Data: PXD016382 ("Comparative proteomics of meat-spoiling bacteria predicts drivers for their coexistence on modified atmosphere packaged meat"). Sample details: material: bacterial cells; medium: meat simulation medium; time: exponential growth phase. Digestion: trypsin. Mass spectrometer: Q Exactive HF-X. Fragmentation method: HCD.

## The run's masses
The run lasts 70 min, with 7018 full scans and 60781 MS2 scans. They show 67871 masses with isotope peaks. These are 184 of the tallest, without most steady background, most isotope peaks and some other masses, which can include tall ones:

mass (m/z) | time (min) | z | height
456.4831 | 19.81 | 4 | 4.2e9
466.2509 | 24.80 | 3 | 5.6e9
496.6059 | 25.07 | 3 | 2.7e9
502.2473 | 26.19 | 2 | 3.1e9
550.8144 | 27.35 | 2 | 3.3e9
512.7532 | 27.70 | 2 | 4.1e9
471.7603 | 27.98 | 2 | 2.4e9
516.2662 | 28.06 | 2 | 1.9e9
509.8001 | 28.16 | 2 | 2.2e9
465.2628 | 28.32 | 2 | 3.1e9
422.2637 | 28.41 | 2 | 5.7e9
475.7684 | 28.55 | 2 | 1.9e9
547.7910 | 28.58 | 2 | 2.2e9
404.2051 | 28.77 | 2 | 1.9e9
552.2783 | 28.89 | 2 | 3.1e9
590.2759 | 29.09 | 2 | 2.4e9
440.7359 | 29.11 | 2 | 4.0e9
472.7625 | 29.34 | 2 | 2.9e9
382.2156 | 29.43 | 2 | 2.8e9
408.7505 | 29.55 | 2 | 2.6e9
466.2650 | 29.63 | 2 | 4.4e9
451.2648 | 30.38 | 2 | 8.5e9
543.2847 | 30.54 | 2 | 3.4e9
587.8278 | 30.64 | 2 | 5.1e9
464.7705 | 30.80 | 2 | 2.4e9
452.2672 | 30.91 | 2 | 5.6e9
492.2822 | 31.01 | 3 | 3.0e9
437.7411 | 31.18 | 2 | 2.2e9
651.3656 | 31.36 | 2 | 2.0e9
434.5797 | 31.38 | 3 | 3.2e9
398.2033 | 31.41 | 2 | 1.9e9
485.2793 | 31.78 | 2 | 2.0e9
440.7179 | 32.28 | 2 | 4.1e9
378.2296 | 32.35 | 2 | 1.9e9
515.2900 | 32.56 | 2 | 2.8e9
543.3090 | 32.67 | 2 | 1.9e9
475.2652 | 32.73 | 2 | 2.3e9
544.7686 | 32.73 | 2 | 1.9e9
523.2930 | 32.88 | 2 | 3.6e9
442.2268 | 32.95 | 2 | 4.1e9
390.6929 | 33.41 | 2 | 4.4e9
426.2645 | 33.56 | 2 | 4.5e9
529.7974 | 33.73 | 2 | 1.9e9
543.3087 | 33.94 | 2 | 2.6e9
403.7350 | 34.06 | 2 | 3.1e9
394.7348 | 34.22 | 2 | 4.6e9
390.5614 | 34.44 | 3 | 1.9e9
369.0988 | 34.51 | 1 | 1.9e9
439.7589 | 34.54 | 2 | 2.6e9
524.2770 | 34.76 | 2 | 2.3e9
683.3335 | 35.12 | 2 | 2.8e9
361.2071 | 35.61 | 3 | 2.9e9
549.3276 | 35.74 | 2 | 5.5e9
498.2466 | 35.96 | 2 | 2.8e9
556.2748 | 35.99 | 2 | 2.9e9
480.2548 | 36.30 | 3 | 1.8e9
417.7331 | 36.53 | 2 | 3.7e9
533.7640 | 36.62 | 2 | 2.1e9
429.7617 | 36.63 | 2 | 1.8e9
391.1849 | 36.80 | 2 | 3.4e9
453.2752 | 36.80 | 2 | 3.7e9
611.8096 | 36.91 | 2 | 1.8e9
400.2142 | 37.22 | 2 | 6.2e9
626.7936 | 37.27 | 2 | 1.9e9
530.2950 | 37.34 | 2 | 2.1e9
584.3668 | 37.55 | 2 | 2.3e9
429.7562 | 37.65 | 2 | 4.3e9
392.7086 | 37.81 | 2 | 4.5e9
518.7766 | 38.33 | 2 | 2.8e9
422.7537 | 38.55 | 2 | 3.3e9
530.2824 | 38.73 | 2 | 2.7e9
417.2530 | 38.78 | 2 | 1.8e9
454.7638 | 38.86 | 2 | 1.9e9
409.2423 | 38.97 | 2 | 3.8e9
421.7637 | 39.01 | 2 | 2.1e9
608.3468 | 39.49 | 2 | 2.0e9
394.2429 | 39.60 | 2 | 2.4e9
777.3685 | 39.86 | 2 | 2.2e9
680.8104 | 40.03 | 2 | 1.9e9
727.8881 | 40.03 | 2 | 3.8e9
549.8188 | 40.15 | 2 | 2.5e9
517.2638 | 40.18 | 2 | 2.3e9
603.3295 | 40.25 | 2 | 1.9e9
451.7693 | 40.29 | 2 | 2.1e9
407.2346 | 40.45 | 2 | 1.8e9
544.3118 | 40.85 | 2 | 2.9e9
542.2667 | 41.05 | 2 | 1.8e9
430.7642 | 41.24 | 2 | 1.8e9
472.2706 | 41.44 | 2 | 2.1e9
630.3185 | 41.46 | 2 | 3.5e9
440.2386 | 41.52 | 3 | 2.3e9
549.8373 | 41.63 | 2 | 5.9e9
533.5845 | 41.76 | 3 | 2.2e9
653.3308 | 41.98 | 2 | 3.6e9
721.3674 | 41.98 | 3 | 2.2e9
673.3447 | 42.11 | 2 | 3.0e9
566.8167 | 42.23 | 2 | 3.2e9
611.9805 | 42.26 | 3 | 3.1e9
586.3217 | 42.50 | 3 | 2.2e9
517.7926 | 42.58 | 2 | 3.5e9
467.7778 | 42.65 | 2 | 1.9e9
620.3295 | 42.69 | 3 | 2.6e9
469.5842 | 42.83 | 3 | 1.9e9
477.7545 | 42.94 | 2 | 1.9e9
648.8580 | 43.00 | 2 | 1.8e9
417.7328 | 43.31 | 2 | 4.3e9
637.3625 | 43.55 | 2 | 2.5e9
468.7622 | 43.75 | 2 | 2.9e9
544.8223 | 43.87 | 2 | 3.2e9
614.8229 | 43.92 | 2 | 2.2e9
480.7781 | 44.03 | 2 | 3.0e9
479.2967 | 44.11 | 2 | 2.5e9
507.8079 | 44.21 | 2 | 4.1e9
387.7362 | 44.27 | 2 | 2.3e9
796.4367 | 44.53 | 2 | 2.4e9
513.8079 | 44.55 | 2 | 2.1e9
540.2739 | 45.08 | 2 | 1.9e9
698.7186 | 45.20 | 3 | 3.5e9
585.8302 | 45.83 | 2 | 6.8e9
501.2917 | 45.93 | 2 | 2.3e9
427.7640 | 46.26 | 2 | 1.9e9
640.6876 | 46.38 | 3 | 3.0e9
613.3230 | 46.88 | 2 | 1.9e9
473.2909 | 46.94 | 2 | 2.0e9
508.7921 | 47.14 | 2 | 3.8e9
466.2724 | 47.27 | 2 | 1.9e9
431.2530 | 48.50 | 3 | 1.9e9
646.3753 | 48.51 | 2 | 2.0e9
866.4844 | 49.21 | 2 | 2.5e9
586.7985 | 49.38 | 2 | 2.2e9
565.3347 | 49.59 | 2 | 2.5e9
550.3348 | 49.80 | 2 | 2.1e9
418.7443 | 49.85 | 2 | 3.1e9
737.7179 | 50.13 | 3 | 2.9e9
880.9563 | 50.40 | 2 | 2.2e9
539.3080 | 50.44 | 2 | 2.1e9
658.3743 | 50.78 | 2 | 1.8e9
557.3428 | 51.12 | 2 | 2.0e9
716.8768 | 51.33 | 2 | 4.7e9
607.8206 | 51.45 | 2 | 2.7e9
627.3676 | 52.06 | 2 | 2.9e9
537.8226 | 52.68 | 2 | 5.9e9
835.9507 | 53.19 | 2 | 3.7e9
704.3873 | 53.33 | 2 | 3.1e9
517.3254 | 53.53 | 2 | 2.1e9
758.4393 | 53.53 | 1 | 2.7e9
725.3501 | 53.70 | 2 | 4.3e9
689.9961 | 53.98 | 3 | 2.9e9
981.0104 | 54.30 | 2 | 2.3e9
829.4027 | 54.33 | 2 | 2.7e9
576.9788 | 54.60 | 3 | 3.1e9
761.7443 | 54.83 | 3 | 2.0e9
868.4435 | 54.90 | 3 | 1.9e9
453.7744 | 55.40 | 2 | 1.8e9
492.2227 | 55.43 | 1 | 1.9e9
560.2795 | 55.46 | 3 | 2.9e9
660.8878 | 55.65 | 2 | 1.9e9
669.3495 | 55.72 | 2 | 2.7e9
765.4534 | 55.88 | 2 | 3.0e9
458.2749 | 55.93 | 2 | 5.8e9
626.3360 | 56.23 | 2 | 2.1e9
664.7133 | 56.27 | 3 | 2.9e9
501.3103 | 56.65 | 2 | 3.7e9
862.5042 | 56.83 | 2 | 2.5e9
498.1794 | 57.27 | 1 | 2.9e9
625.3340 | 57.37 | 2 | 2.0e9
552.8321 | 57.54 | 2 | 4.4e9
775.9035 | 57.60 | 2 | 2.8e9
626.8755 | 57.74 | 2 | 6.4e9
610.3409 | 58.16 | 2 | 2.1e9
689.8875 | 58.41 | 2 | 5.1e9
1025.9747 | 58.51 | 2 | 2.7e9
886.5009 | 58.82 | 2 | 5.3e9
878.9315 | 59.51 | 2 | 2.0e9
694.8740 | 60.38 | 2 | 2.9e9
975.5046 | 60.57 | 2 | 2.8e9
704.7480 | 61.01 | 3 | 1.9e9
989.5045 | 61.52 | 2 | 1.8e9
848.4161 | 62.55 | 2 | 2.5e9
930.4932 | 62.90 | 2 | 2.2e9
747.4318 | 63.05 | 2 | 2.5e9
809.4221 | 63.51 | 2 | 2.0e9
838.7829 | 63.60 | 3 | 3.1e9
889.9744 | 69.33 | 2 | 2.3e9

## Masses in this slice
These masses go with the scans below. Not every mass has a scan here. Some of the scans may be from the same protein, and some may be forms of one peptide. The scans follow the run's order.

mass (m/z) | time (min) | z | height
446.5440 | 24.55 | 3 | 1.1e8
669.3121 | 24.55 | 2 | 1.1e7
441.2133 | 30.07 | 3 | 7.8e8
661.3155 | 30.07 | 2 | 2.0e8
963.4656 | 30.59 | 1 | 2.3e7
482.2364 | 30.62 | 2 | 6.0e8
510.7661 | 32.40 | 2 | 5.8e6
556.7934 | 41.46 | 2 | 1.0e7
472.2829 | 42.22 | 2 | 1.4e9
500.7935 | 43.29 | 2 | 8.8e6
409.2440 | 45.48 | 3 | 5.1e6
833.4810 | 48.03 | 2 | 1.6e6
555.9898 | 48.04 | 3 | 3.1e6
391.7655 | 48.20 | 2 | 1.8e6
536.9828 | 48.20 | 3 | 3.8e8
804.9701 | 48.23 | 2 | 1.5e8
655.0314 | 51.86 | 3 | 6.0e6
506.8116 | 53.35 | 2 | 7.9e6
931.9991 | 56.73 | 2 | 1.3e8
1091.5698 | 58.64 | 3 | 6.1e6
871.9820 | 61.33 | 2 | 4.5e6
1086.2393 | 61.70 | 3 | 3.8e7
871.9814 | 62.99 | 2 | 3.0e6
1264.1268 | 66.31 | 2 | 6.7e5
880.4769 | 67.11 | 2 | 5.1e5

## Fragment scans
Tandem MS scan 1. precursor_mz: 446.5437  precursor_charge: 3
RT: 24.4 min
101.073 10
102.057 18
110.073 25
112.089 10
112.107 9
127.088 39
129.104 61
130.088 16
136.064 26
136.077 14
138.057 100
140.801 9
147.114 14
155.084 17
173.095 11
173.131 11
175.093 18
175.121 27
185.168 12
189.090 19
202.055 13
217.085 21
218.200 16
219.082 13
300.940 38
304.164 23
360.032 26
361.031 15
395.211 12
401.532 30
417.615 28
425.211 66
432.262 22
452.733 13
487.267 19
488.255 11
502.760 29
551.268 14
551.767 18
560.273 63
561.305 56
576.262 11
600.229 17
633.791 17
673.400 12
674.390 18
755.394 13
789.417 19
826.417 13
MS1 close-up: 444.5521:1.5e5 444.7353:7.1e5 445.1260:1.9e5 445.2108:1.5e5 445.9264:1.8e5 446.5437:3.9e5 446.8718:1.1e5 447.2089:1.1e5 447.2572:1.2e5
Peak identities: y1 +R at 175.12 | y2 +E at 304.16 | y3 +K at 432.26 | y4 +E at 561.31 | y5 +I at 674.39 | y6 +D at 789.42 | y6++ at 395.21 | y8++ +TN at 502.76 | y9++ +D at 560.27 | y10++ +M[Oxidation] at 633.79 | b2 +AM[Oxidation] at 219.08 | y9-H2O++ at 551.27 | b2-CH4SO at 155.08 | b6-CH4SO at 600.23 | p-CH4SO+++ at 425.21 | Imm-E at 102.06 | Imm-R-NH3 at 112.09 | y9-H2O++ isotope at 551.77
Likeliest peptide: AM[Oxidation]DTNDIEKER
P(correct): 0.99
Protein: Large ribosomal subunit assembly factor BipA (typA, A0AB35FWT7)

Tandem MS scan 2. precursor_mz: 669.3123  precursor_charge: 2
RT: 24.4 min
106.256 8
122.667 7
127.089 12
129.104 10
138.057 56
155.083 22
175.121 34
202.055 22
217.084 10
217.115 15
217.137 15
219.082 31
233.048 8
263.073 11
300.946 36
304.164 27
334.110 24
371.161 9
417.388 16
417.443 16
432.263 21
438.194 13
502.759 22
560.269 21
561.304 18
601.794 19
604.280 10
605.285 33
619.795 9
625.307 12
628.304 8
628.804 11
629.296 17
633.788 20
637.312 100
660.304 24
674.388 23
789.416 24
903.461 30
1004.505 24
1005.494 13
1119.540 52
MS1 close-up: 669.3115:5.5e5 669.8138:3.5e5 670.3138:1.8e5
Same neutral mass as scan 1, at another charge and at about the same time. Shared peaks include scan 1's y2, y3, y4, y5, y6, y8++, y9++ and y10++.
Peak identities: y1 +R at 175.12 | y2 +E at 304.16 | y3 +K at 432.26 | y4 +E at 561.30 | y5 +I at 674.39 | y6 +D at 789.42 | y7 +N at 903.46 | y8 +T at 1004.51 | y8++ at 502.76 | y9 +D at 1119.54 | y9++ at 560.27 | y10++ +M[Oxidation] at 633.79 | b2 +AM[Oxidation] at 219.08 | b3 +D at 334.11 | y10-CH4SO++ at 601.79 | b2-CH4SO at 155.08 | b4-CH4SO at 371.16 | p-CH4SO++ at 637.31 | p-H2O++ at 660.30 | DT internal at 217.08 | M[Oxidation]D internal at 263.07
Likeliest peptide: AM[Oxidation]DTNDIEKER
P(correct): 0.99
Protein: Large ribosomal subunit assembly factor BipA (typA, A0AB35FWT7)

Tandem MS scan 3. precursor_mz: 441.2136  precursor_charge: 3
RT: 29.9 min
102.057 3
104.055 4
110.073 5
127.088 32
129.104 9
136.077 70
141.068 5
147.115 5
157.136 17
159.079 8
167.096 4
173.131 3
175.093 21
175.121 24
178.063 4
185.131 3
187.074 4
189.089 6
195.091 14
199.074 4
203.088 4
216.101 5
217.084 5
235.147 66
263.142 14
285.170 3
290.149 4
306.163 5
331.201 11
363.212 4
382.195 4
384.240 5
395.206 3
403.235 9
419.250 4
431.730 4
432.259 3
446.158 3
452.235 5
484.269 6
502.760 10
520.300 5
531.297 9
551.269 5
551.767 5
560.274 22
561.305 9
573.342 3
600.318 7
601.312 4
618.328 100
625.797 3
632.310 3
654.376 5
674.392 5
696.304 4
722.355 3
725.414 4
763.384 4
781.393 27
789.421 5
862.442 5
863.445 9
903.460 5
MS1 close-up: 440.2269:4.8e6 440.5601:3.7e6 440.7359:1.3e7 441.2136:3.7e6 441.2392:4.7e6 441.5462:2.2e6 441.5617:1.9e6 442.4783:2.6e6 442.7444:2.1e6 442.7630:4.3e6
Relative to scan 1, this peptide measures about 15.99 Da lighter. Shared peaks include that scan's y1, y3, y4, y5, y6, y8++ and y9++. Shifted by that mass, divided by the ion's charge: that scan's b2 to 203.09, y10++ to 625.80.
Peak identities: y1 +R at 175.12 | y3 +KE at 432.26 | y4 +E at 561.31 | y5 +I at 674.39 | y6 +D at 789.42 | y7 +N at 903.46 | y7++ at 452.24 | y8++ +T at 502.76 | y9++ +D at 560.27 | y10++ +M at 625.80 | b2 +AM at 203.09 | y9-H2O++ at 551.27 | y9-NH3++ at 551.77 | a2 at 175.09 | Imm-E at 102.06 | Imm-M at 104.06
Likeliest peptide: AMDTNDIEKER
P(correct): 0.99
Protein: Large ribosomal subunit assembly factor BipA (typA, A0AB35FWT7)
Further peaks fit a co-eluting peptide: VYSQLDR (2+), giving b2 at 263.14 | y2 at 290.15 | y3 at 403.24 | y4 at 531.30 | y5 at 618.33 | y6 at 781.39

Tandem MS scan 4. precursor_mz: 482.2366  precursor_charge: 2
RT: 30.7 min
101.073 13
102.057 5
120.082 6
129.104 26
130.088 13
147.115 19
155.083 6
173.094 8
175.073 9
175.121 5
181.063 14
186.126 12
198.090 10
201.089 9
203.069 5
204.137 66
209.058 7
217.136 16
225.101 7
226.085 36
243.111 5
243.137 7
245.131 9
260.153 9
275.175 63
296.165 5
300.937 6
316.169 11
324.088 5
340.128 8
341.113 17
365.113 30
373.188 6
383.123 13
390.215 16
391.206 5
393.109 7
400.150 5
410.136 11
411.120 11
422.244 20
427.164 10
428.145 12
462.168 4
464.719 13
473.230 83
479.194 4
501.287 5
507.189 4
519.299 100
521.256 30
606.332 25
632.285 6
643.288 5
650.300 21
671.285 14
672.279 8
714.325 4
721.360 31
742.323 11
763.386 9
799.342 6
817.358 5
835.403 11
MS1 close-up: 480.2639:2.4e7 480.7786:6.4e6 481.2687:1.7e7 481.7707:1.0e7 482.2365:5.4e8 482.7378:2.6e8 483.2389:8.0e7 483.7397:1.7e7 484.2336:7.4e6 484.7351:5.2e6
Peak identities: y1 +K at 147.12 | y2 +G at 204.14 | y3 +A at 275.18 | y4 +F at 422.24 | y5 +P at 519.30 | y5++ at 260.15 | y6 +S at 606.33 | y7 +D at 721.36 | y8 +N at 835.40 | b2 +QN at 243.11 | b8 at 817.36 | y1-H2O at 129.10 | y1-NH3 at 130.09 | y2-H2O at 186.13 | b2-H2O at 225.10 | b2-NH3 at 226.09 | b3-H2O at 340.13 | b3-NH3 at 341.11 | b4-H2O at 427.16 | b4-NH3 at 428.15 | b6-H2O at 671.29 | b7-H2O at 742.32 | b8-H2O at 799.34 | a1 at 101.07 | p-H2O++ at 473.23 | DS-CO internal at 175.07 | DS internal at 203.07 | PF-CO internal at 217.14 | PF internal at 245.13 | PFA internal at 316.17 | Imm-F at 120.08
Likeliest peptide: QNDSPFAGK
P(correct): 0.99
Protein: Large ribosomal subunit assembly factor BipA (typA, A0AB35FWT7)

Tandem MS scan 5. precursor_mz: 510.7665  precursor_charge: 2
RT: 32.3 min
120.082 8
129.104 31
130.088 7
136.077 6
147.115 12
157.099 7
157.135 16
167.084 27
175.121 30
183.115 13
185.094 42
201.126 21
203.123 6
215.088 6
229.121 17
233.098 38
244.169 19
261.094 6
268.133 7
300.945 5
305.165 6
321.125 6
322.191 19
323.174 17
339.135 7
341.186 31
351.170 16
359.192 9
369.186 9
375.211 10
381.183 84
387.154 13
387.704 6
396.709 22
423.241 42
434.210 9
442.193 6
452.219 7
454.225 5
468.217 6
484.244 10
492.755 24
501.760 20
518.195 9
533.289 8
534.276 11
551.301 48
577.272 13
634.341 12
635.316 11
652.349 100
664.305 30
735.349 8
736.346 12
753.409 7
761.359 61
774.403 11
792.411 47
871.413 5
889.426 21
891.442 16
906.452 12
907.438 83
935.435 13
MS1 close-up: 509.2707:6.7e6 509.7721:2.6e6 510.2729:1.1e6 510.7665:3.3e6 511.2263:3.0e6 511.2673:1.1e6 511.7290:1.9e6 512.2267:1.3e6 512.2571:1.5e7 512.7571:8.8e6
Peak identities: y1 +R at 175.12 | y2 +F at 322.19 | y3 +T at 423.24 | y4 +Q at 551.30 | y5 +T at 652.35 | y7 +GT[Dehydrated] at 792.41 | y7++ at 396.71 | y8 +D at 907.44 | y8++ at 454.23 | b2 +LD at 229.12 | b4 +GT[Dehydrated] at 369.19 | y2-NH3 at 305.17 | y4-H2O at 533.29 | y4-NH3 at 534.28 | y5-H2O at 634.34 | y6-H2O++ at 359.19 | y7-H2O at 774.40 | y7-H2O++ at 387.70 | y8-H2O at 889.43 | b3-H2O at 268.13 | b4-H2O at 351.17 | b5-H2O at 452.22 | a2 at 201.13 | a4 at 341.19 | p-H2O++ at 501.76 | T[Dehydrated]T-CO internal at 157.10 | T[Dehydrated]T-H2O internal at 167.08 | T[Dehydrated]T internal at 185.09 | Imm-F at 120.08
Likeliest peptide: LDGT[Dehydrated]TQTFR
P(correct): 0.65
Also possible: something else, probability 0.35
Protein: Large ribosomal subunit assembly factor BipA (typA, A0AB35FWT7), if the peptide is right

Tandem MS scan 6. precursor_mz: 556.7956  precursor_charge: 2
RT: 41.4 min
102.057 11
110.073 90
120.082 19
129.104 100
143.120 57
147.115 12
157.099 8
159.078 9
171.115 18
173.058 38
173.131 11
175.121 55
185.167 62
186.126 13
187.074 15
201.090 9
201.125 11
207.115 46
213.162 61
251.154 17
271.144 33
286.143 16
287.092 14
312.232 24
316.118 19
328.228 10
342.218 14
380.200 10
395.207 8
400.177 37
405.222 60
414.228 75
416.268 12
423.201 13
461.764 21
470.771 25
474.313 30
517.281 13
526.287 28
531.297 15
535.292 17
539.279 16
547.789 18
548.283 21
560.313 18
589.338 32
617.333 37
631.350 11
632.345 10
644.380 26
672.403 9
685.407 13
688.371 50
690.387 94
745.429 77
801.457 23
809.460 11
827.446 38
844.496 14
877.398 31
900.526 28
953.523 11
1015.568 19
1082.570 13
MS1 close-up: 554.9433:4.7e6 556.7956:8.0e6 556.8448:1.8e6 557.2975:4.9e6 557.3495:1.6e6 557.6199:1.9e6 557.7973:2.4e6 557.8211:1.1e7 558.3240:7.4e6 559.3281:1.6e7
Peak identities: y1 +R at 175.12 | y4 +VSL at 474.31 | y5 +D at 589.34 | y6 +T at 690.39 | y7 +H at 827.45 | y7++ at 414.23 | y8++ +L at 470.77 | b1 +[Carbamyl]-E at 173.06 | b2 +L at 286.14 | b3 +H at 423.20 | y7-H2O++ at 405.22 | y8-H2O++ at 461.76 | a3 at 395.21 | p-H2O++ at 547.79 | p-NH3++ at 548.28 | Imm-E at 102.06 | Imm-H at 110.07
Likeliest peptide: [Carbamyl]-ELHTDVSLR
P(correct): 0.90
Protein: Large ribosomal subunit assembly factor BipA (typA, A0AB35FWT7)

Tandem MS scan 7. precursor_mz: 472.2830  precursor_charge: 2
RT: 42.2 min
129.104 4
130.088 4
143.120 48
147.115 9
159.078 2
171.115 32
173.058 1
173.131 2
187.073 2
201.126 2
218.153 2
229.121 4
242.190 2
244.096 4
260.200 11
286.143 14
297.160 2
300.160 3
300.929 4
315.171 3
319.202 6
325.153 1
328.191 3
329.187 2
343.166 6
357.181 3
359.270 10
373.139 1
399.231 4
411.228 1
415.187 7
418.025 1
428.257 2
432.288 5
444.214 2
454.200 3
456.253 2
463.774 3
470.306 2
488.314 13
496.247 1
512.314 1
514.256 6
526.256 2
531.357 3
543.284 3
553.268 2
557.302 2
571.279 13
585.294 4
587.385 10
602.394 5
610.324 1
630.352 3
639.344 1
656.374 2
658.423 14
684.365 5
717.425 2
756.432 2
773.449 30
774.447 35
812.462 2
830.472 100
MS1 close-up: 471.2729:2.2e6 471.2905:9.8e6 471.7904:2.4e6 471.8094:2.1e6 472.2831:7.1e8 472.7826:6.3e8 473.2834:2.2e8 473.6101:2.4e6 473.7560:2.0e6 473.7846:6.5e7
Peak identities: y1 +K at 147.12 | y2 +L at 260.20 | y3 +V at 359.27 | y4 +E at 488.31 | y5 +V at 587.39 | y6 +A at 658.42 | y7 +D at 773.45 | y8 +G at 830.47 | b2 +IG at 171.12 | b3 +D at 286.14 | b4 +A at 357.18 | b5 +V at 456.25 | b6 +E at 585.29 | b7 +V at 684.37 | y1-H2O at 129.10 | y1-NH3 at 130.09 | y2-H2O at 242.19 | y4-H2O at 470.31 | y8-H2O at 812.46 | a2 at 143.12 | a4 at 329.19 | a5 at 428.26 | a6 at 557.30 | a7 at 656.37 | p-NH3++ at 463.77 | DA-CO internal at 159.08 | GD internal at 173.06 | DA internal at 187.07 | VE-CO internal at 201.13 | VE internal at 229.12 | GDA internal at 244.10 | AVE internal at 300.16 | VEV internal at 328.19 | GDAV internal at 343.17 | AVEV internal at 399.23 | DAVE internal at 415.19
Likeliest peptide: IGDAVEVLK
P(correct): 0.99
Protein: Large ribosomal subunit assembly factor BipA (typA, A0AB35FWT7)

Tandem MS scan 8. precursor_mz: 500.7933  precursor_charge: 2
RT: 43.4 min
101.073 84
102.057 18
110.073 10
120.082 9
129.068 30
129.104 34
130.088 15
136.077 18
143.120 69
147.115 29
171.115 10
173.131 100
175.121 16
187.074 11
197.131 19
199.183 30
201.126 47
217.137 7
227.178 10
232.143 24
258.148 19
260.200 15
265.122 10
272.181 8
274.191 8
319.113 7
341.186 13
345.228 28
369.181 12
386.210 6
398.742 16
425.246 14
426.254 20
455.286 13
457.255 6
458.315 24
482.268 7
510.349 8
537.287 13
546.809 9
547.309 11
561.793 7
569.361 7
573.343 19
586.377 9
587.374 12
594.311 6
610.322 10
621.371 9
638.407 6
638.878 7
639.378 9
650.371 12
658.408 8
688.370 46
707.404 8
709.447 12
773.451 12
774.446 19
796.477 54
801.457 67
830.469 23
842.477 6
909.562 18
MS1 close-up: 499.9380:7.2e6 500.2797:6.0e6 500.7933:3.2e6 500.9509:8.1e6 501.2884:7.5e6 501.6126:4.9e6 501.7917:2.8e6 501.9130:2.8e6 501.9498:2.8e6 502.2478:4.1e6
Compared with scan 7, this peptide measures about 57.02 Da heavier. The peaks in common include that scan's y1, y2, y7 and y8.
Peak identities: y1 +K at 147.12 | y2 +L at 260.20 | y7 at 773.45 | y8 +G at 830.47 | b1 +[Carbamidomethyl]-I at 171.12 | y1-H2O at 129.10 | y1-NH3 at 130.09 | a1 at 143.12 | Imm-E at 102.06
Likeliest peptide: [Carbamidomethyl]-IGDAVEVLK
P(correct): 0.70
Also possible: something else, probability 0.30
Protein: Large ribosomal subunit assembly factor BipA (typA, A0AB35FWT7), if the peptide is right

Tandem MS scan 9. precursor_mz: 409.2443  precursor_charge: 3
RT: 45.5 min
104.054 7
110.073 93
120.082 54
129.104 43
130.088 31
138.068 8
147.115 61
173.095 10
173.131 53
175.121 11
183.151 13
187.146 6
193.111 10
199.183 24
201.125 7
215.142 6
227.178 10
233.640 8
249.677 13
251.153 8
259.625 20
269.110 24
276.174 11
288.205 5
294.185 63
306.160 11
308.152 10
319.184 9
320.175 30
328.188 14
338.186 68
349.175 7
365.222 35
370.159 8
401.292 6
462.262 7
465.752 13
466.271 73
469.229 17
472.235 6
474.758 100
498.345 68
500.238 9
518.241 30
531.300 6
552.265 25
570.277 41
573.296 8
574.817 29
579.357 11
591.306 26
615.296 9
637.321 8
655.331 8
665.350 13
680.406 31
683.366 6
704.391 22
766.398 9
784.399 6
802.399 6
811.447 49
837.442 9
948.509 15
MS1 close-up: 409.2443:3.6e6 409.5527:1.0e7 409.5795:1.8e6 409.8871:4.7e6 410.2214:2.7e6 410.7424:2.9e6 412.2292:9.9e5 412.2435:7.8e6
Peak identities: y1 +R at 175.12 | y2 +L at 288.21 | y3 +I at 401.29 | y4 +P at 498.35 | y4++ at 249.68 | b3 +PAH at 306.16 | b5 +PD at 518.24 | b5++ at 259.63 | b6 +P at 615.30 | b6++ at 308.15 | Imm-H at 110.07
Likeliest peptide: PAHPDPLPILR
P(correct): 0.99
Protein: Large ribosomal subunit assembly factor BipA (typA, A0AB35FWT7)

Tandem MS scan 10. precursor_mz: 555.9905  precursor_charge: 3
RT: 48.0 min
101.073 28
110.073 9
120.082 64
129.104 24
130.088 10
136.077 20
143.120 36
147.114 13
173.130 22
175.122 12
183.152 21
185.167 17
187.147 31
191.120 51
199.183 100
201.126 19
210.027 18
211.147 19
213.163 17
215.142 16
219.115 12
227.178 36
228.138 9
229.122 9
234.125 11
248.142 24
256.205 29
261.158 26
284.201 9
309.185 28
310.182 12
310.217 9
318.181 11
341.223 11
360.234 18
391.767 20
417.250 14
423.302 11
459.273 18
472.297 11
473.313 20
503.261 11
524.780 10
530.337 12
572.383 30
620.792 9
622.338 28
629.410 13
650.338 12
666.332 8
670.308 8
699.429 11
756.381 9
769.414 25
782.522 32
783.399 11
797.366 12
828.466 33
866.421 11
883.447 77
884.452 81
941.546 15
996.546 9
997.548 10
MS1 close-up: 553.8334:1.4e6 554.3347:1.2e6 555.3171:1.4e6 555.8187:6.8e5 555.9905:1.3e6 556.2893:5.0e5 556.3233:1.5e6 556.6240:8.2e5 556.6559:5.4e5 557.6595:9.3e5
Peak identities: y1 +K at 147.11 | y2 +N at 261.16 | y4 +IV at 473.31 | y5 +V at 572.38 | y7 +PI at 782.52 | y7++ at 391.77 | b2 +AF at 219.12 | b5 +EQH[Carbamidomethyl] at 670.31 | y1-H2O at 129.10 | y1-NH3 at 130.09 | b7-H2O at 866.42 | a2 at 191.12 | PIV internal at 310.22 | PIVI internal at 423.30 | Imm-Q at 101.07 | Imm-H at 110.07 | Imm-F at 120.08
Likeliest peptide: AFEQH[Carbamidomethyl]LTPIVIVNK
P(correct): 0.30
Also possible: something else, probability 0.70
Protein: Large ribosomal subunit assembly factor BipA (typA, A0AB35FWT7), if the peptide is right

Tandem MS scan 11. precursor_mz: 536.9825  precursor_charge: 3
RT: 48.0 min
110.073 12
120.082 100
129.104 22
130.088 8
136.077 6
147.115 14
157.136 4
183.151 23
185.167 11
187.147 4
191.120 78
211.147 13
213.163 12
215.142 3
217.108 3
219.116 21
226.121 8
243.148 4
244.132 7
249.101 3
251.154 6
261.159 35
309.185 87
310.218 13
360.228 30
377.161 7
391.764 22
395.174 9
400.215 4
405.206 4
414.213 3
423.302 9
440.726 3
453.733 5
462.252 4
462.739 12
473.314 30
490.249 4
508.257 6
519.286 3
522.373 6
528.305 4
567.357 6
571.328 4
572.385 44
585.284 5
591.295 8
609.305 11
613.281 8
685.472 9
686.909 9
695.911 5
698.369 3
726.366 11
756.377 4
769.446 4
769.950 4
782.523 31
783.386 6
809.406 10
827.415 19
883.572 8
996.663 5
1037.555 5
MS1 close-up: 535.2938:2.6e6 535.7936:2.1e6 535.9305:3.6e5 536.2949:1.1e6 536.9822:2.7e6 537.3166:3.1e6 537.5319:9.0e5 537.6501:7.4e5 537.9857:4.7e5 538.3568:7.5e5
Peak identities: y1 +K at 147.12 | y2 +N at 261.16 | y3 +V at 360.23 | y4 +I at 473.31 | y5 +V at 572.39 | y6 +I at 685.47 | y7 +P at 782.52 | y7++ at 391.76 | y8 +T at 883.57 | y9 +L at 996.66 | y10++ +H at 567.36 | y12++ +EQ at 695.91 | y13++ +F at 769.45 | b2 +AF at 219.12 | b5 +EQH at 613.28 | b6 +L at 726.37 | b7 +T at 827.42 | b7++ at 414.21 | b8++ +P at 462.74 | b9 +I at 1037.56 | b9++ at 519.29 | y1-H2O at 129.10 | y1-NH3 at 130.09 | y2-H2O at 243.15 | y2-NH3 at 244.13 | y12-H2O++ at 686.91 | b7-H2O at 809.41 | b7-H2O++ at 405.21 | b8-H2O++ at 453.73 | a2 at 191.12 | a5 at 585.28 | a6 at 698.37 | PI-CO internal at 183.15 | IV-CO internal at 185.17 | LT-CO internal at 187.15 | PI internal at 211.15 | IV internal at 213.16 | LT internal at 215.14 | HL internal at 251.15 | PIV internal at 310.22 | EQH-H2O internal at 377.16 | EQH internal at 395.17 | PIVI internal at 423.30 | EQHL internal at 508.26 | PIVIV internal at 522.37 | Imm-H at 110.07 | Imm-F at 120.08 | y13++ isotope at 769.95
Likeliest peptide: AFEQHLTPIVIVNK
P(correct): 0.99
Protein: Large ribosomal subunit assembly factor BipA (typA, A0AB35FWT7)

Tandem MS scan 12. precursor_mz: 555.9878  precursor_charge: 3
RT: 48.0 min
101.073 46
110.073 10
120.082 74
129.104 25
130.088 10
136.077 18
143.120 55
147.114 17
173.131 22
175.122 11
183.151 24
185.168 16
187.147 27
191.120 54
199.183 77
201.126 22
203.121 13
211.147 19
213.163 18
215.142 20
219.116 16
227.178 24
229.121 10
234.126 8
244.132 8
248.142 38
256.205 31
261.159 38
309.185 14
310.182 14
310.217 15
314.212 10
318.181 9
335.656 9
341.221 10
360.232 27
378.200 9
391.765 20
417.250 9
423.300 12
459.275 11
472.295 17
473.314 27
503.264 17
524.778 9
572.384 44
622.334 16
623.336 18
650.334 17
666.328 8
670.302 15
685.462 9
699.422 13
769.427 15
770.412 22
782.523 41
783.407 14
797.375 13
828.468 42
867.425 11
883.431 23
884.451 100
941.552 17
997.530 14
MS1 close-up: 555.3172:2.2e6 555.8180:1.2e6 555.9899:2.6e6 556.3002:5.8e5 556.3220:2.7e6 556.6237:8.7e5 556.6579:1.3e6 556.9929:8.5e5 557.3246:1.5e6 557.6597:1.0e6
Relative to scan 11, this peptide measures about 57.02 Da heavier. Recurring here: scan 11's y1, y2, y3, y4, y5, y6, y7 and y7++. Moved by the same mass: scan 11's b5 to 670.30.
Peak identities: y1 +K at 147.11 | y2 +N at 261.16 | y3 +V at 360.23 | y4 +I at 473.31 | y5 +V at 572.38 | y6 +I at 685.46 | y7 +P at 782.52 | y7++ at 391.77 | b2 +AF at 219.12 | b5 +EQH[Carbamidomethyl] at 670.30 | b5++ at 335.66 | y1-H2O at 129.10 | y1-NH3 at 130.09 | y2-NH3 at 244.13 | a2 at 191.12 | PIV internal at 310.22 | PIVI internal at 423.30 | Imm-Q at 101.07 | Imm-H at 110.07 | Imm-F at 120.08
Likeliest peptide: AFEQH[Carbamidomethyl]LTPIVIVNK
P(correct): 0.50
Also possible: [Carbamidomethyl]-AFEQHLTPIVIVNK, probability 0.15; AFE[Carbamidomethyl]QHLTPIVIVNK, probability 0.05; something else, probability 0.30
Too few site-determining ions to place the modification firmly.
Protein: Large ribosomal subunit assembly factor BipA (typA, A0AB35FWT7), if the peptide is right

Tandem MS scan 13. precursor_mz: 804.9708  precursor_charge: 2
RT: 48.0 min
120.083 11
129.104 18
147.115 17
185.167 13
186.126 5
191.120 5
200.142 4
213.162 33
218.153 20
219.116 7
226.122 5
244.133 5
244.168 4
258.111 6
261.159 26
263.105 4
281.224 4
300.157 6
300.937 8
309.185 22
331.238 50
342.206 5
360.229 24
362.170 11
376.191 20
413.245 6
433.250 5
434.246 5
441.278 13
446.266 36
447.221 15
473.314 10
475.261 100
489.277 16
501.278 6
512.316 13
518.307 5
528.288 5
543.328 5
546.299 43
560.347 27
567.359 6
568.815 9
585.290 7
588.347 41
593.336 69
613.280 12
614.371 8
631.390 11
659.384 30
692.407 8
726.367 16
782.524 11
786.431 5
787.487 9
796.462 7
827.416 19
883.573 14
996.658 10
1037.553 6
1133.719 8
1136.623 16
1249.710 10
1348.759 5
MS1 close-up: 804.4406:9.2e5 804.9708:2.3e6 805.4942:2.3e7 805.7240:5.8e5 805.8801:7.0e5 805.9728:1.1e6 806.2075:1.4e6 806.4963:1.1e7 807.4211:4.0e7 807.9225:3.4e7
Same neutral mass as scan 11, in a different charge state and at about the same time. Shared peaks include scan 11's y1, y2, y3, y4, y7, y8, y9 and y10++.
Peak identities: y1 +K at 147.12 | y2 +N at 261.16 | y3 +V at 360.23 | y4 +I at 473.31 | y7 +PIV at 782.52 | y8 +T at 883.57 | y9 +L at 996.66 | y10 +H at 1133.72 | y10++ at 567.36 | y11++ +Q at 631.39 | b2 +AF at 219.12 | b5 +EQH at 613.28 | b6 +L at 726.37 | b7 +T at 827.42 | b9 +PI at 1037.55 | b10 +V at 1136.62 | b10++ at 568.82 | b11 +I at 1249.71 | y1-H2O at 129.10 | y2-NH3 at 244.13 | a2 at 191.12 | p-NH3++ at 796.46 | Imm-F at 120.08
Likeliest peptide: AFEQHLTPIVIVNK
P(correct): 0.99
Protein: Large ribosomal subunit assembly factor BipA (typA, A0AB35FWT7)

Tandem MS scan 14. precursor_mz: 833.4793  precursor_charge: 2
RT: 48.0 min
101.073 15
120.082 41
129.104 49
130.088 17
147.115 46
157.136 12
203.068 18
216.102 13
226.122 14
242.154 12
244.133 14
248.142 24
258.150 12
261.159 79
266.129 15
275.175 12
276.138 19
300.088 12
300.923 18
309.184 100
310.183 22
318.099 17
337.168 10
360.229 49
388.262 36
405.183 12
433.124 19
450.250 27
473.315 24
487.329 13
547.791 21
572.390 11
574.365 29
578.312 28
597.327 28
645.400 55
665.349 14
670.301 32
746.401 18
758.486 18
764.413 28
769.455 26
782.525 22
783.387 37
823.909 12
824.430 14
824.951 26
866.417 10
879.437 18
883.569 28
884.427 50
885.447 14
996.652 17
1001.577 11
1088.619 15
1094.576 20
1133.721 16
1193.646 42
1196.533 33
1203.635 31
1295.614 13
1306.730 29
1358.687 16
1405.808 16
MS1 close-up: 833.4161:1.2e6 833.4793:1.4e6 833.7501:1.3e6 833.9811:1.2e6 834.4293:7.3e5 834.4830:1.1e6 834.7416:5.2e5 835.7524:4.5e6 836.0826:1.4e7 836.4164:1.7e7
Relative to scan 13, the neutral mass is about 57.02 Da heavier. The peaks in common include that scan's y1, y2, y3, y4, y7, y8, y9 and y10. Shifted by that mass: scan 13's b2 to 276.14, b5 to 670.30, b6 to 783.39, b7 to 884.43, b9 to 1094.58.
Peak identities: y1 +K at 147.12 | y2 +N at 261.16 | y3 +V at 360.23 | y4 +I at 473.32 | y5 +V at 572.39 | y7 +PI at 782.53 | y8 +T at 883.57 | y9 +L at 996.65 | y10 +H at 1133.72 | y13++ +FEQ at 769.46 | b2 +[Carbamidomethyl]-AF at 276.14 | b3 +E at 405.18 | b5 +QH at 670.30 | b6 +L at 783.39 | b7 +T at 884.43 | b9 +PI at 1094.58 | b9++ at 547.79 | b10 +V at 1193.65 | b10++ at 597.33 | b11 +I at 1306.73 | b12 +V at 1405.81 | y1-H2O at 129.10 | y1-NH3 at 130.09 | y2-NH3 at 244.13 | b7-H2O at 866.42 | a1 at 101.07 | a2 at 248.14 | QH internal at 266.13 | Imm-F at 120.08
Likeliest peptide: [Carbamidomethyl]-AFEQHLTPIVIVNK
P(correct): 0.80
Also possible: something else, probability 0.20
Protein: Large ribosomal subunit assembly factor BipA (typA, A0AB35FWT7), if the peptide is right

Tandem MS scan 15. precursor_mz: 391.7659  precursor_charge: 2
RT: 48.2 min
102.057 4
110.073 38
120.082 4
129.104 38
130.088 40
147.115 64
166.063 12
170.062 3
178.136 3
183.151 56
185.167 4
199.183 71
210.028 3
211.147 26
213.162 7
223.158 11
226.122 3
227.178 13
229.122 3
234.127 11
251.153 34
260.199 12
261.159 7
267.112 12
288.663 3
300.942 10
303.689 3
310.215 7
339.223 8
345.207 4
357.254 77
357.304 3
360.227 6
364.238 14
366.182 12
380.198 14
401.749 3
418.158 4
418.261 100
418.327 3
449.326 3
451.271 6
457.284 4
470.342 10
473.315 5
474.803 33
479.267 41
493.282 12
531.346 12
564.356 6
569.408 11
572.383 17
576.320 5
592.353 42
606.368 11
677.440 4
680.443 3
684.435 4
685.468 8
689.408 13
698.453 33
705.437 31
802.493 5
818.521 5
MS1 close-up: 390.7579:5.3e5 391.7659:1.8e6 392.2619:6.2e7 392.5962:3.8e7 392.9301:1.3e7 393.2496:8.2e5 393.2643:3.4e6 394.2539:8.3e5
Relative to scan 11, the neutral mass is about 826.41 Da lighter. The two peak together, so the shorter may have broken off the longer in the ion source. Recurring here: that scan's y1, y2, y3, y4, y5 and y6. Moved by the same mass: scan 11's b9 to 211.15 (b2 here).
Peak identities: y1 +K at 147.12 | y2 +N at 261.16 | y3 +V at 360.23 | y4 +I at 473.32 | y5 +V at 572.38 | y6 +I at 685.47 | b2 +PI at 211.15 | b3 +V at 310.22 | y1-H2O at 129.10 | y1-NH3 at 130.09 | a2 at 183.15
Likeliest peptide: PIVIVNK
P(correct): 0.99
Protein: Large ribosomal subunit assembly factor BipA (typA, A0AB35FWT7)

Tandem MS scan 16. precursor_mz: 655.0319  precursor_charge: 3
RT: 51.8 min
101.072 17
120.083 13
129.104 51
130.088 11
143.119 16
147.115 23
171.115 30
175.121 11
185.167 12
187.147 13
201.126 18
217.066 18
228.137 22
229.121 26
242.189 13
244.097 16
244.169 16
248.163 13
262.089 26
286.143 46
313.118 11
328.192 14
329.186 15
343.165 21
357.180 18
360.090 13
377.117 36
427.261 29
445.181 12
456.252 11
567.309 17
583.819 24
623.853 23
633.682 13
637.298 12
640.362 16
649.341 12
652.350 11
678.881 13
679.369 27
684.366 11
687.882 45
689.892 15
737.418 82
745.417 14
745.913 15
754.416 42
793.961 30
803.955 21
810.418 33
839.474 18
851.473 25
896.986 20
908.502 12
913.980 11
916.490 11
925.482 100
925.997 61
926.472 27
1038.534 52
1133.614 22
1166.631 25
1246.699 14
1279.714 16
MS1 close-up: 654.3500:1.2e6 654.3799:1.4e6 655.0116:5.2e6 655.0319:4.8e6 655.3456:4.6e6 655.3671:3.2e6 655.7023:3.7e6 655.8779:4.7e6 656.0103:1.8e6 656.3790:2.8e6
Against scan 7, the neutral mass is about 1019.52 Da heavier. Recurring here: scan 7's b2, b3, b4, b5 and b7. Moved by the same mass: that scan's y1 to 1166.63 (y10 here), y2 to 1279.71 (y11 here).
Peak identities: y1 +R at 175.12 | y5 at 652.35 | y7 +GT at 810.42 | y9 +LD at 1038.53 | y10 +K at 1166.63 | y10++ at 583.82 | y11 +L at 1279.71 | y11++ at 640.36 | y12++ +V at 689.89 | y13++ +E at 754.42 | y14++ +V at 803.96 | y15++ +A at 839.47 | y16++ +D at 896.99 | b2 +IG at 171.12 | b3 +D at 286.14 | b4 +A at 357.18 | b5 +V at 456.25 | b7 +EV at 684.37 | y13-H2O++ at 745.42 | y13-NH3++ at 745.91 | y17-H2O++ at 916.49 | a2 at 143.12 | a4 at 329.19 | VE-CO internal at 201.13 | VE internal at 229.12 | LK internal at 242.19 | GDA internal at 244.10 | VEV internal at 328.19 | GDAV internal at 343.17 | Imm-Q at 101.07 | Imm-F at 120.08
Likeliest peptide: IGDAVEVLKLDGTTQTFR
P(correct): 0.99
Protein: Large ribosomal subunit assembly factor BipA (typA, A0AB35FWT7)

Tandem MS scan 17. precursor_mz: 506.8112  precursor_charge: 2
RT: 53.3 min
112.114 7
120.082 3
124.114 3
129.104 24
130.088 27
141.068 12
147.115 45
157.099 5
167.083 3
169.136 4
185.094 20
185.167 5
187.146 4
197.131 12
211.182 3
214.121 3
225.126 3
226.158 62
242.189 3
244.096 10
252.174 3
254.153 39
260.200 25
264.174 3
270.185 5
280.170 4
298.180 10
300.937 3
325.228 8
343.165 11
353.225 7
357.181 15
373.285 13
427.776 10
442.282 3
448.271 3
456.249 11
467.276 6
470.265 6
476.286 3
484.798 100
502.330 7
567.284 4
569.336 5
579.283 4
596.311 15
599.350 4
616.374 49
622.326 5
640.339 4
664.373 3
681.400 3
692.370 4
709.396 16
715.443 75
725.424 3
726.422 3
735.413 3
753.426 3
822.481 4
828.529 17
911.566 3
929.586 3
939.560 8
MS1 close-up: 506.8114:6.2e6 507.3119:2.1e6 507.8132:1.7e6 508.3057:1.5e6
Peak identities: y1 +K at 147.12 | y2 +L at 260.20 | y3 +L at 373.29 | y4 +E at 502.33 | y5 +N at 616.37 | y6 +V at 715.44 | y7 +L at 828.53 | y8 +T at 929.59 | b2 +T[Dehydrated]T at 185.09 | b3 +L at 298.18 | b6 +VNE at 640.34 | b7 +L at 753.43 | y1-H2O at 129.10 | y1-NH3 at 130.09 | y2-H2O at 242.19 | y5-NH3 at 599.35 | y8-H2O at 911.57 | b2-H2O at 167.08 | b3-H2O at 280.17 | b6-H2O at 622.33 | b7-H2O at 735.41 | a2 at 157.10 | a3 at 270.19 | a7 at 725.42 | VN internal at 214.12 | NE internal at 244.10 | VNE internal at 343.17 | NEL internal at 357.18 | LVNE internal at 456.25 | NELL internal at 470.27
Likeliest peptide: T[Dehydrated]TLVNELLK
P(correct): 0.55
Also possible: TT[Dehydrated]LVNELLK, probability 0.30
Too few site-determining ions to place the modification firmly.
Protein: Large ribosomal subunit assembly factor BipA (typA, A0AB35FWT7)

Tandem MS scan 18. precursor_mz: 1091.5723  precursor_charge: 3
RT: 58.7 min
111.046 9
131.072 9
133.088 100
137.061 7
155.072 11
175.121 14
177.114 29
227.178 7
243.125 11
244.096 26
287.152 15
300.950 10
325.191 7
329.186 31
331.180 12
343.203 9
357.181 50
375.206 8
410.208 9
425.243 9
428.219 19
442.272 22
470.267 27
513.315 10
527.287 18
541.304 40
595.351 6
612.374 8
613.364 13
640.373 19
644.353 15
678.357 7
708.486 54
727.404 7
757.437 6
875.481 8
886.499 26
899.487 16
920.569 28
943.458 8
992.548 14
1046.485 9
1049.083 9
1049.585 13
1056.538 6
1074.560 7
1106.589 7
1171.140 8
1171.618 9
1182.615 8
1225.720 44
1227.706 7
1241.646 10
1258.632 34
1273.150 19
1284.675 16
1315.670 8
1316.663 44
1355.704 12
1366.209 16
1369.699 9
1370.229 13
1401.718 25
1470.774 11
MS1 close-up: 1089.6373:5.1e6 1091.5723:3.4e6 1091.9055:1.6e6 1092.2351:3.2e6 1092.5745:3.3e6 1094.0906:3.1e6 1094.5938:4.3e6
Peak identities: y1 +R at 175.12 | y6 at 708.49 | y8 +PD at 920.57 | y11 +PAH at 1225.72 | y11++ at 613.36 | y17++ at 899.49 | y19++ +SV at 992.55 | y20++ +I at 1049.08 | y21++ +D at 1106.59 | y24++ +GM[Oxidation]E at 1273.15 | y25++ +S at 1316.66 | y26++ +V at 1366.21 | y27++ +A at 1401.72 | b3 +AGD at 244.10 | b4 +L at 357.18 | b5 +I at 470.27 | b6 +A at 541.30 | b7 +V at 640.37 | b8 +S at 727.40 | a4 at 329.19 | a5 at 442.27 | LI internal at 227.18 | y20++ isotope at 1049.59
Likeliest peptide: AGDLIAVSGM[Oxidation]EDISVGETVADPAHPDPLPILR at M+1
P(correct): 0.90
Protein: Large ribosomal subunit assembly factor BipA (typA, A0AB35FWT7)

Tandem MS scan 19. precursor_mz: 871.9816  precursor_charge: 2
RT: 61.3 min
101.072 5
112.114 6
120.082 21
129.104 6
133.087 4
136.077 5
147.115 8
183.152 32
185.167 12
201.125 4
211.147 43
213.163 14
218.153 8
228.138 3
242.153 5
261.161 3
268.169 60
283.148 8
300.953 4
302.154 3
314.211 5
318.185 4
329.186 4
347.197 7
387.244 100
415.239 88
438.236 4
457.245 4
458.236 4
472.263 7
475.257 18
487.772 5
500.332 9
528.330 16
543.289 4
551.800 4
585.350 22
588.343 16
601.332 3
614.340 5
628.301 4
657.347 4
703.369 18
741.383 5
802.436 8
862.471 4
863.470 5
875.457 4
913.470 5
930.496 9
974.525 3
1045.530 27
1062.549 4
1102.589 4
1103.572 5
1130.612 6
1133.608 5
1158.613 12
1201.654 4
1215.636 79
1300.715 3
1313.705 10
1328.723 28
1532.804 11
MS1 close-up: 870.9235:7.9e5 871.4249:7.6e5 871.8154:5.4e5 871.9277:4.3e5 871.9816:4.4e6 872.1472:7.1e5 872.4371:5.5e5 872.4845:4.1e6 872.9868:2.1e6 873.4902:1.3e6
Peak identities: y1 +K at 147.12 | y2 +A at 218.15 | y3 +E at 347.20 | y4 +Q at 475.26 | y5 +I at 588.34 | y6 +D at 703.37 | y7 +V at 802.44 | y8 +Q at 930.50 | y9 +D at 1045.53 | y10 +L at 1158.61 | y11 +G at 1215.64 | y12 +I at 1328.72 | y14 +GF at 1532.80 | b2 +[Delta:H(2)C(2)]-LA at 211.15 | b3 +G at 268.17 | b4 +F at 415.24 | b5 +I at 528.33 | b6 +G at 585.35 | y1-H2O at 129.10 | y2-NH3 at 201.13 | y3-H2O at 329.19 | y4-H2O at 457.25 | y8-NH3 at 913.47 | a1 at 112.11 | a2 at 183.15 | a4 at 387.24 | a5 at 500.33 | p-NH3++ at 863.47 | QV internal at 228.14 | IQ internal at 242.15 | FI internal at 261.16 | GFI internal at 318.19 | Imm-Q at 101.07 | Imm-F at 120.08
Likeliest peptide: [Delta:H(2)C(2)]-LAGFIGLDQVDIQEAK
P(correct): 0.90
Protein: Large ribosomal subunit assembly factor BipA (typA, A0AB35FWT7)

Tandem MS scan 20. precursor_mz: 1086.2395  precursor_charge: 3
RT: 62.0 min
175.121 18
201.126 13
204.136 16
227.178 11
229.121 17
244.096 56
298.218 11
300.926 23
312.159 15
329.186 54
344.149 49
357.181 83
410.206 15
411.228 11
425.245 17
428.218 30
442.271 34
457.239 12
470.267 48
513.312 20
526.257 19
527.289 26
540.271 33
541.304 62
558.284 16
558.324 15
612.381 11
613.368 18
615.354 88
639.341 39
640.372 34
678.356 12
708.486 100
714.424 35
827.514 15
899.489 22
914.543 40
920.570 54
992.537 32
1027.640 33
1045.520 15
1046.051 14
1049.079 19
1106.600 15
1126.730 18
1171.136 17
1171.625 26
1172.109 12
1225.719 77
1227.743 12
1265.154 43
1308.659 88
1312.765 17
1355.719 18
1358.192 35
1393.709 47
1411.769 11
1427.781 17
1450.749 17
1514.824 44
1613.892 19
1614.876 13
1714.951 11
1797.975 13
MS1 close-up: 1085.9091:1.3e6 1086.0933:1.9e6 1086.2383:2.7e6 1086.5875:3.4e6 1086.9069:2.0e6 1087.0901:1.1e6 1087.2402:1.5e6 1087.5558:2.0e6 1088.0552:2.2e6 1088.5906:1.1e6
Peak identities: y1 +R at 175.12 | y6 at 708.49 | y8 +PD at 920.57 | y11 +PAH at 1225.72 | y11++ at 613.37 | y13 +AD at 1411.77 | y17 at 1797.98 | y17++ at 899.49 | y19++ +SV at 992.54 | y20++ +I at 1049.08 | y21++ +D at 1106.60 | y22++ +E at 1171.14 | y24++ +GM at 1265.15 | y25++ +S at 1308.66 | y26++ +V at 1358.19 | y27++ +A at 1393.71 | b3 +AGD at 244.10 | b4 +L at 357.18 | b5 +I at 470.27 | b6 +A at 541.30 | b7 +V at 640.37 | a4 at 329.19 | a5 at 442.27 | a6 at 513.31 | a7 at 612.38 | IS internal at 201.13 | LI internal at 227.18 | DL internal at 229.12 | LIA internal at 298.22
Likeliest peptide: AGDLIAVSGMEDISVGETVADPAHPDPLPILR at M+1
P(correct): 0.90
Protein: Large ribosomal subunit assembly factor BipA (typA, A0AB35FWT7)

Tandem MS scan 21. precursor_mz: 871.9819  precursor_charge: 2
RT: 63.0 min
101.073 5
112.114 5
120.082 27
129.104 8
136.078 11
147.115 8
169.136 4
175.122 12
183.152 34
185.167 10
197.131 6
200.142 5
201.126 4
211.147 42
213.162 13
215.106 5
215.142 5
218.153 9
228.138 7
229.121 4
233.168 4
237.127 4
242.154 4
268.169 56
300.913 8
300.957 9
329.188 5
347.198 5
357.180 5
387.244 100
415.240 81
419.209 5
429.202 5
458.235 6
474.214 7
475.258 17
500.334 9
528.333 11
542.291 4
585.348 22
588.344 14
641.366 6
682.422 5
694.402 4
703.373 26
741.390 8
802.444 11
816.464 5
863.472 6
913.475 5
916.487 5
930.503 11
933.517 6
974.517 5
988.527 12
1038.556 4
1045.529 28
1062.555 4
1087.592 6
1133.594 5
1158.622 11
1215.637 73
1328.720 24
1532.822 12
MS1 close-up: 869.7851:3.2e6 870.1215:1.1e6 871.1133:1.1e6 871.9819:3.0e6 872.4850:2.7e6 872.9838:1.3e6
Same precursor as scan 19, but 2 min later. Recurring here: scan 19's y6, y7, y8, y9, y10, y11, y12 and y14.
Peak identities: y1 +K at 147.12 | y2 +A at 218.15 | y3 +E at 347.20 | y4 +Q at 475.26 | y5 +I at 588.34 | y6 +D at 703.37 | y7 +V at 802.44 | y8 +Q at 930.50 | y9 +D at 1045.53 | y10 +L at 1158.62 | y11 +G at 1215.64 | y12 +I at 1328.72 | y14 +GF at 1532.82 | b2 +[Delta:H(2)C(2)]-LA at 211.15 | b3 +G at 268.17 | b4 +F at 415.24 | b6 +IG at 585.35 | y1-H2O at 129.10 | y2-H2O at 200.14 | y2-NH3 at 201.13 | y3-H2O at 329.19 | y4-NH3 at 458.24 | y8-NH3 at 913.48 | a1 at 112.11 | a2 at 183.15 | a4 at 387.24 | p-NH3++ at 863.47 | VD internal at 215.11 | QV internal at 228.14 | LD internal at 229.12 | IQ internal at 242.15 | LDQ internal at 357.18 | Imm-Q at 101.07 | Imm-F at 120.08
Likeliest peptide: [Delta:H(2)C(2)]-LAGFIGLDQVDIQEAK
P(correct): 0.90
Protein: Large ribosomal subunit assembly factor BipA (typA, A0AB35FWT7)

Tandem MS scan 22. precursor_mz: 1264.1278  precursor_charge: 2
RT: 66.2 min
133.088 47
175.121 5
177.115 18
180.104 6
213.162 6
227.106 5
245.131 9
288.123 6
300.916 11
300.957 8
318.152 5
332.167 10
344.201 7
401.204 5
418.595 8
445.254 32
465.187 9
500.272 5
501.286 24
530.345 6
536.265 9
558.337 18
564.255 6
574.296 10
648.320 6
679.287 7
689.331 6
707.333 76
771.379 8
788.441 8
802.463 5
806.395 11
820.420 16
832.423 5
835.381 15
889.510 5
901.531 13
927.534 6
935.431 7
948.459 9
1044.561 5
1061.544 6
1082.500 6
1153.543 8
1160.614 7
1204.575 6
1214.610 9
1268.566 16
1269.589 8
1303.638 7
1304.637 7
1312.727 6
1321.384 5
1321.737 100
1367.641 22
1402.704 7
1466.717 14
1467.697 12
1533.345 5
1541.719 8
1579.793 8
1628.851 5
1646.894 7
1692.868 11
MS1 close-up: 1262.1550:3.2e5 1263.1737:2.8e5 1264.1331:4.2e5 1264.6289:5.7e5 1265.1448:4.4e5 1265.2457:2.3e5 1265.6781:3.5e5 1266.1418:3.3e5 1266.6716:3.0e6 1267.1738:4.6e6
Peak identities: y1 +R at 175.12 | y4 +PQT at 501.29 | y5 +M[Oxidation] at 648.32 | y7 +GT at 806.40 | y8 +E at 935.43 | y9 +F at 1082.50 | y10 +A at 1153.54 | y11 +D at 1268.57 | y12 +V at 1367.64 | y13 +V at 1466.72 | y14 +L at 1579.79 | y15 +L at 1692.87 | b2 +IM at 245.13 | b4 +GM[Dioxidation] at 465.19 | b5 +V at 564.26 | b6 +D at 679.29 | b8 +GV at 835.38 | b9 +L at 948.46 | b10 +L at 1061.54 | b11 +V at 1160.61 | y11-CH4SO at 1204.58 | y12-CH4SO at 1303.64 | y13-CH4SO at 1402.70 | a5 at 536.27 | EGT internal at 288.12 | y12-CH4SO isotope at 1304.64
Likeliest peptide: IMGM[Dioxidation]VDGVLLVVDAFEGTM[Oxidation]PQTR
P(correct): 0.75
Also possible: IM[Dioxidation]GMVDGVLLVVDAFEGTM[Oxidation]PQTR, probability 0.10
Too few site-determining ions to place the modification firmly.
Protein: Large ribosomal subunit assembly factor BipA (typA, A0AB35FWT7)

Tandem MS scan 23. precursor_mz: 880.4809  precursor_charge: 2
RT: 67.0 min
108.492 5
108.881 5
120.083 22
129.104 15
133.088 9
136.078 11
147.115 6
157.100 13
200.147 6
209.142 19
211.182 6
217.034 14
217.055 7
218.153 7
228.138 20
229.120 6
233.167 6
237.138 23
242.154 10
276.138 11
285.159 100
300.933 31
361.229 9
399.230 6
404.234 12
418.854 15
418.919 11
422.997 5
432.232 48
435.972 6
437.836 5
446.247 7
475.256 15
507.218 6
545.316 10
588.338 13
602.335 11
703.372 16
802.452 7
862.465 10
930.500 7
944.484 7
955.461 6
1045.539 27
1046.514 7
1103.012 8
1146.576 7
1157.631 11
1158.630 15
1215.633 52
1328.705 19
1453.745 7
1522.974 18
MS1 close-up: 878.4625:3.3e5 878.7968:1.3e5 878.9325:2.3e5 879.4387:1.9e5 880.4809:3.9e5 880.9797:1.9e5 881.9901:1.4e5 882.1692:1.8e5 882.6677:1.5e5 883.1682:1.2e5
Compared with scan 21, the neutral mass is about 17.00 Da heavier. The peaks in common include that scan's y5, y6, y7, y8, y9, y10, y11 and y12. Moved by the same mass: scan 21's b2 to 228.14, b3 to 285.16, b4 to 432.23, b6 to 602.34.
Peak identities: y1 +K at 147.12 | y2 +A at 218.15 | y4 +QE at 475.26 | y5 +I at 588.34 | y6 +D at 703.37 | y7 +V at 802.45 | y8 +Q at 930.50 | y9 +D at 1045.54 | y10 +L at 1158.63 | y11 +G at 1215.63 | y12 +I at 1328.71 | b1 +[Carbamyl]-L at 157.10 | b2 +A at 228.14 | b3 +G at 285.16 | b4 +F at 432.23 | b5 +I at 545.32 | b6 +G at 602.34 | a1 at 129.10 | a4 at 404.23 | LD internal at 229.12 | IQ internal at 242.15 | AGF internal at 276.14 | IGLD internal at 399.23 | Imm-F at 120.08
Likeliest peptide: [Carbamyl]-LAGFIGLDQVDIQEAK
P(correct): 0.90
Protein: Large ribosomal subunit assembly factor BipA (typA, A0AB35FWT7)

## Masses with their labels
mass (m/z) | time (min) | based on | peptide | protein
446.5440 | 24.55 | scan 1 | AM[Oxidation]DTNDIEKER | typA
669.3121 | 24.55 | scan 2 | AM[Oxidation]DTNDIEKER | typA
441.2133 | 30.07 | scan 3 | AMDTNDIEKER | typA
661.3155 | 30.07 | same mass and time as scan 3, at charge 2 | AMDTNDIEKER | typA
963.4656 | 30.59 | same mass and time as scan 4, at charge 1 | QNDSPFAGK | typA
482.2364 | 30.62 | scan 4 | QNDSPFAGK | typA
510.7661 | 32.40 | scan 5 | LDGT[Dehydrated]TQTFR (uncertain) | typA, if the peptide is right
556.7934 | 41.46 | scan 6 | [Carbamyl]-ELHTDVSLR | typA
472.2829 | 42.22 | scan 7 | IGDAVEVLK | typA
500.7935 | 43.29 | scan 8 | [Carbamidomethyl]-IGDAVEVLK (uncertain) | typA, if the peptide is right
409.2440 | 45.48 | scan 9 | PAHPDPLPILR | typA
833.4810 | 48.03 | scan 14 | [Carbamidomethyl]-AFEQHLTPIVIVNK (uncertain) | typA, if the peptide is right
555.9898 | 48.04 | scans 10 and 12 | AFEQH[Carbamidomethyl]LTPIVIVNK (uncertain) | typA, if the peptide is right
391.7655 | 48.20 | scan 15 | PIVIVNK | typA
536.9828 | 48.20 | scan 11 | AFEQHLTPIVIVNK | typA
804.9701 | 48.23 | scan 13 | AFEQHLTPIVIVNK | typA
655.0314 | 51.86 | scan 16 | IGDAVEVLKLDGTTQTFR | typA
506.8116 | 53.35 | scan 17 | T[Dehydrated]TLVNELLK (site uncertain) | typA
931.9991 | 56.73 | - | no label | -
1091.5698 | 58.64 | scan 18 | AGDLIAVSGM[Oxidation]EDISVGETVADPAHPDPLPILR at M+1 | typA
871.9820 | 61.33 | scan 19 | [Delta:H(2)C(2)]-LAGFIGLDQVDIQEAK | typA
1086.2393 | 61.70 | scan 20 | AGDLIAVSGMEDISVGETVADPAHPDPLPILR at M+1 | typA
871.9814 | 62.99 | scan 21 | [Delta:H(2)C(2)]-LAGFIGLDQVDIQEAK | typA
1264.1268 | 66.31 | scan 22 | IMGM[Dioxidation]VDGVLLVVDAFEGTM[Oxidation]PQTR (site uncertain) | typA
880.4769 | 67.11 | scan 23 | [Carbamyl]-LAGFIGLDQVDIQEAK | typA

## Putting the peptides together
- Scans 1, 2, 3, 4, 6, 7, 9, 11, 13, 15, 16, 17, 18, 19, 20, 21, 22 and 23: 12 peptides of Large ribosomal subunit assembly factor BipA (typA, A0AB35FWT7). These scans cover residues 21-29, 44-54, 90-112, 118-131, 237-254, 258-305, 317-325 and 342-350 of its 613 residues. Scans 5, 8, 10, 12 and 14 may belong here too.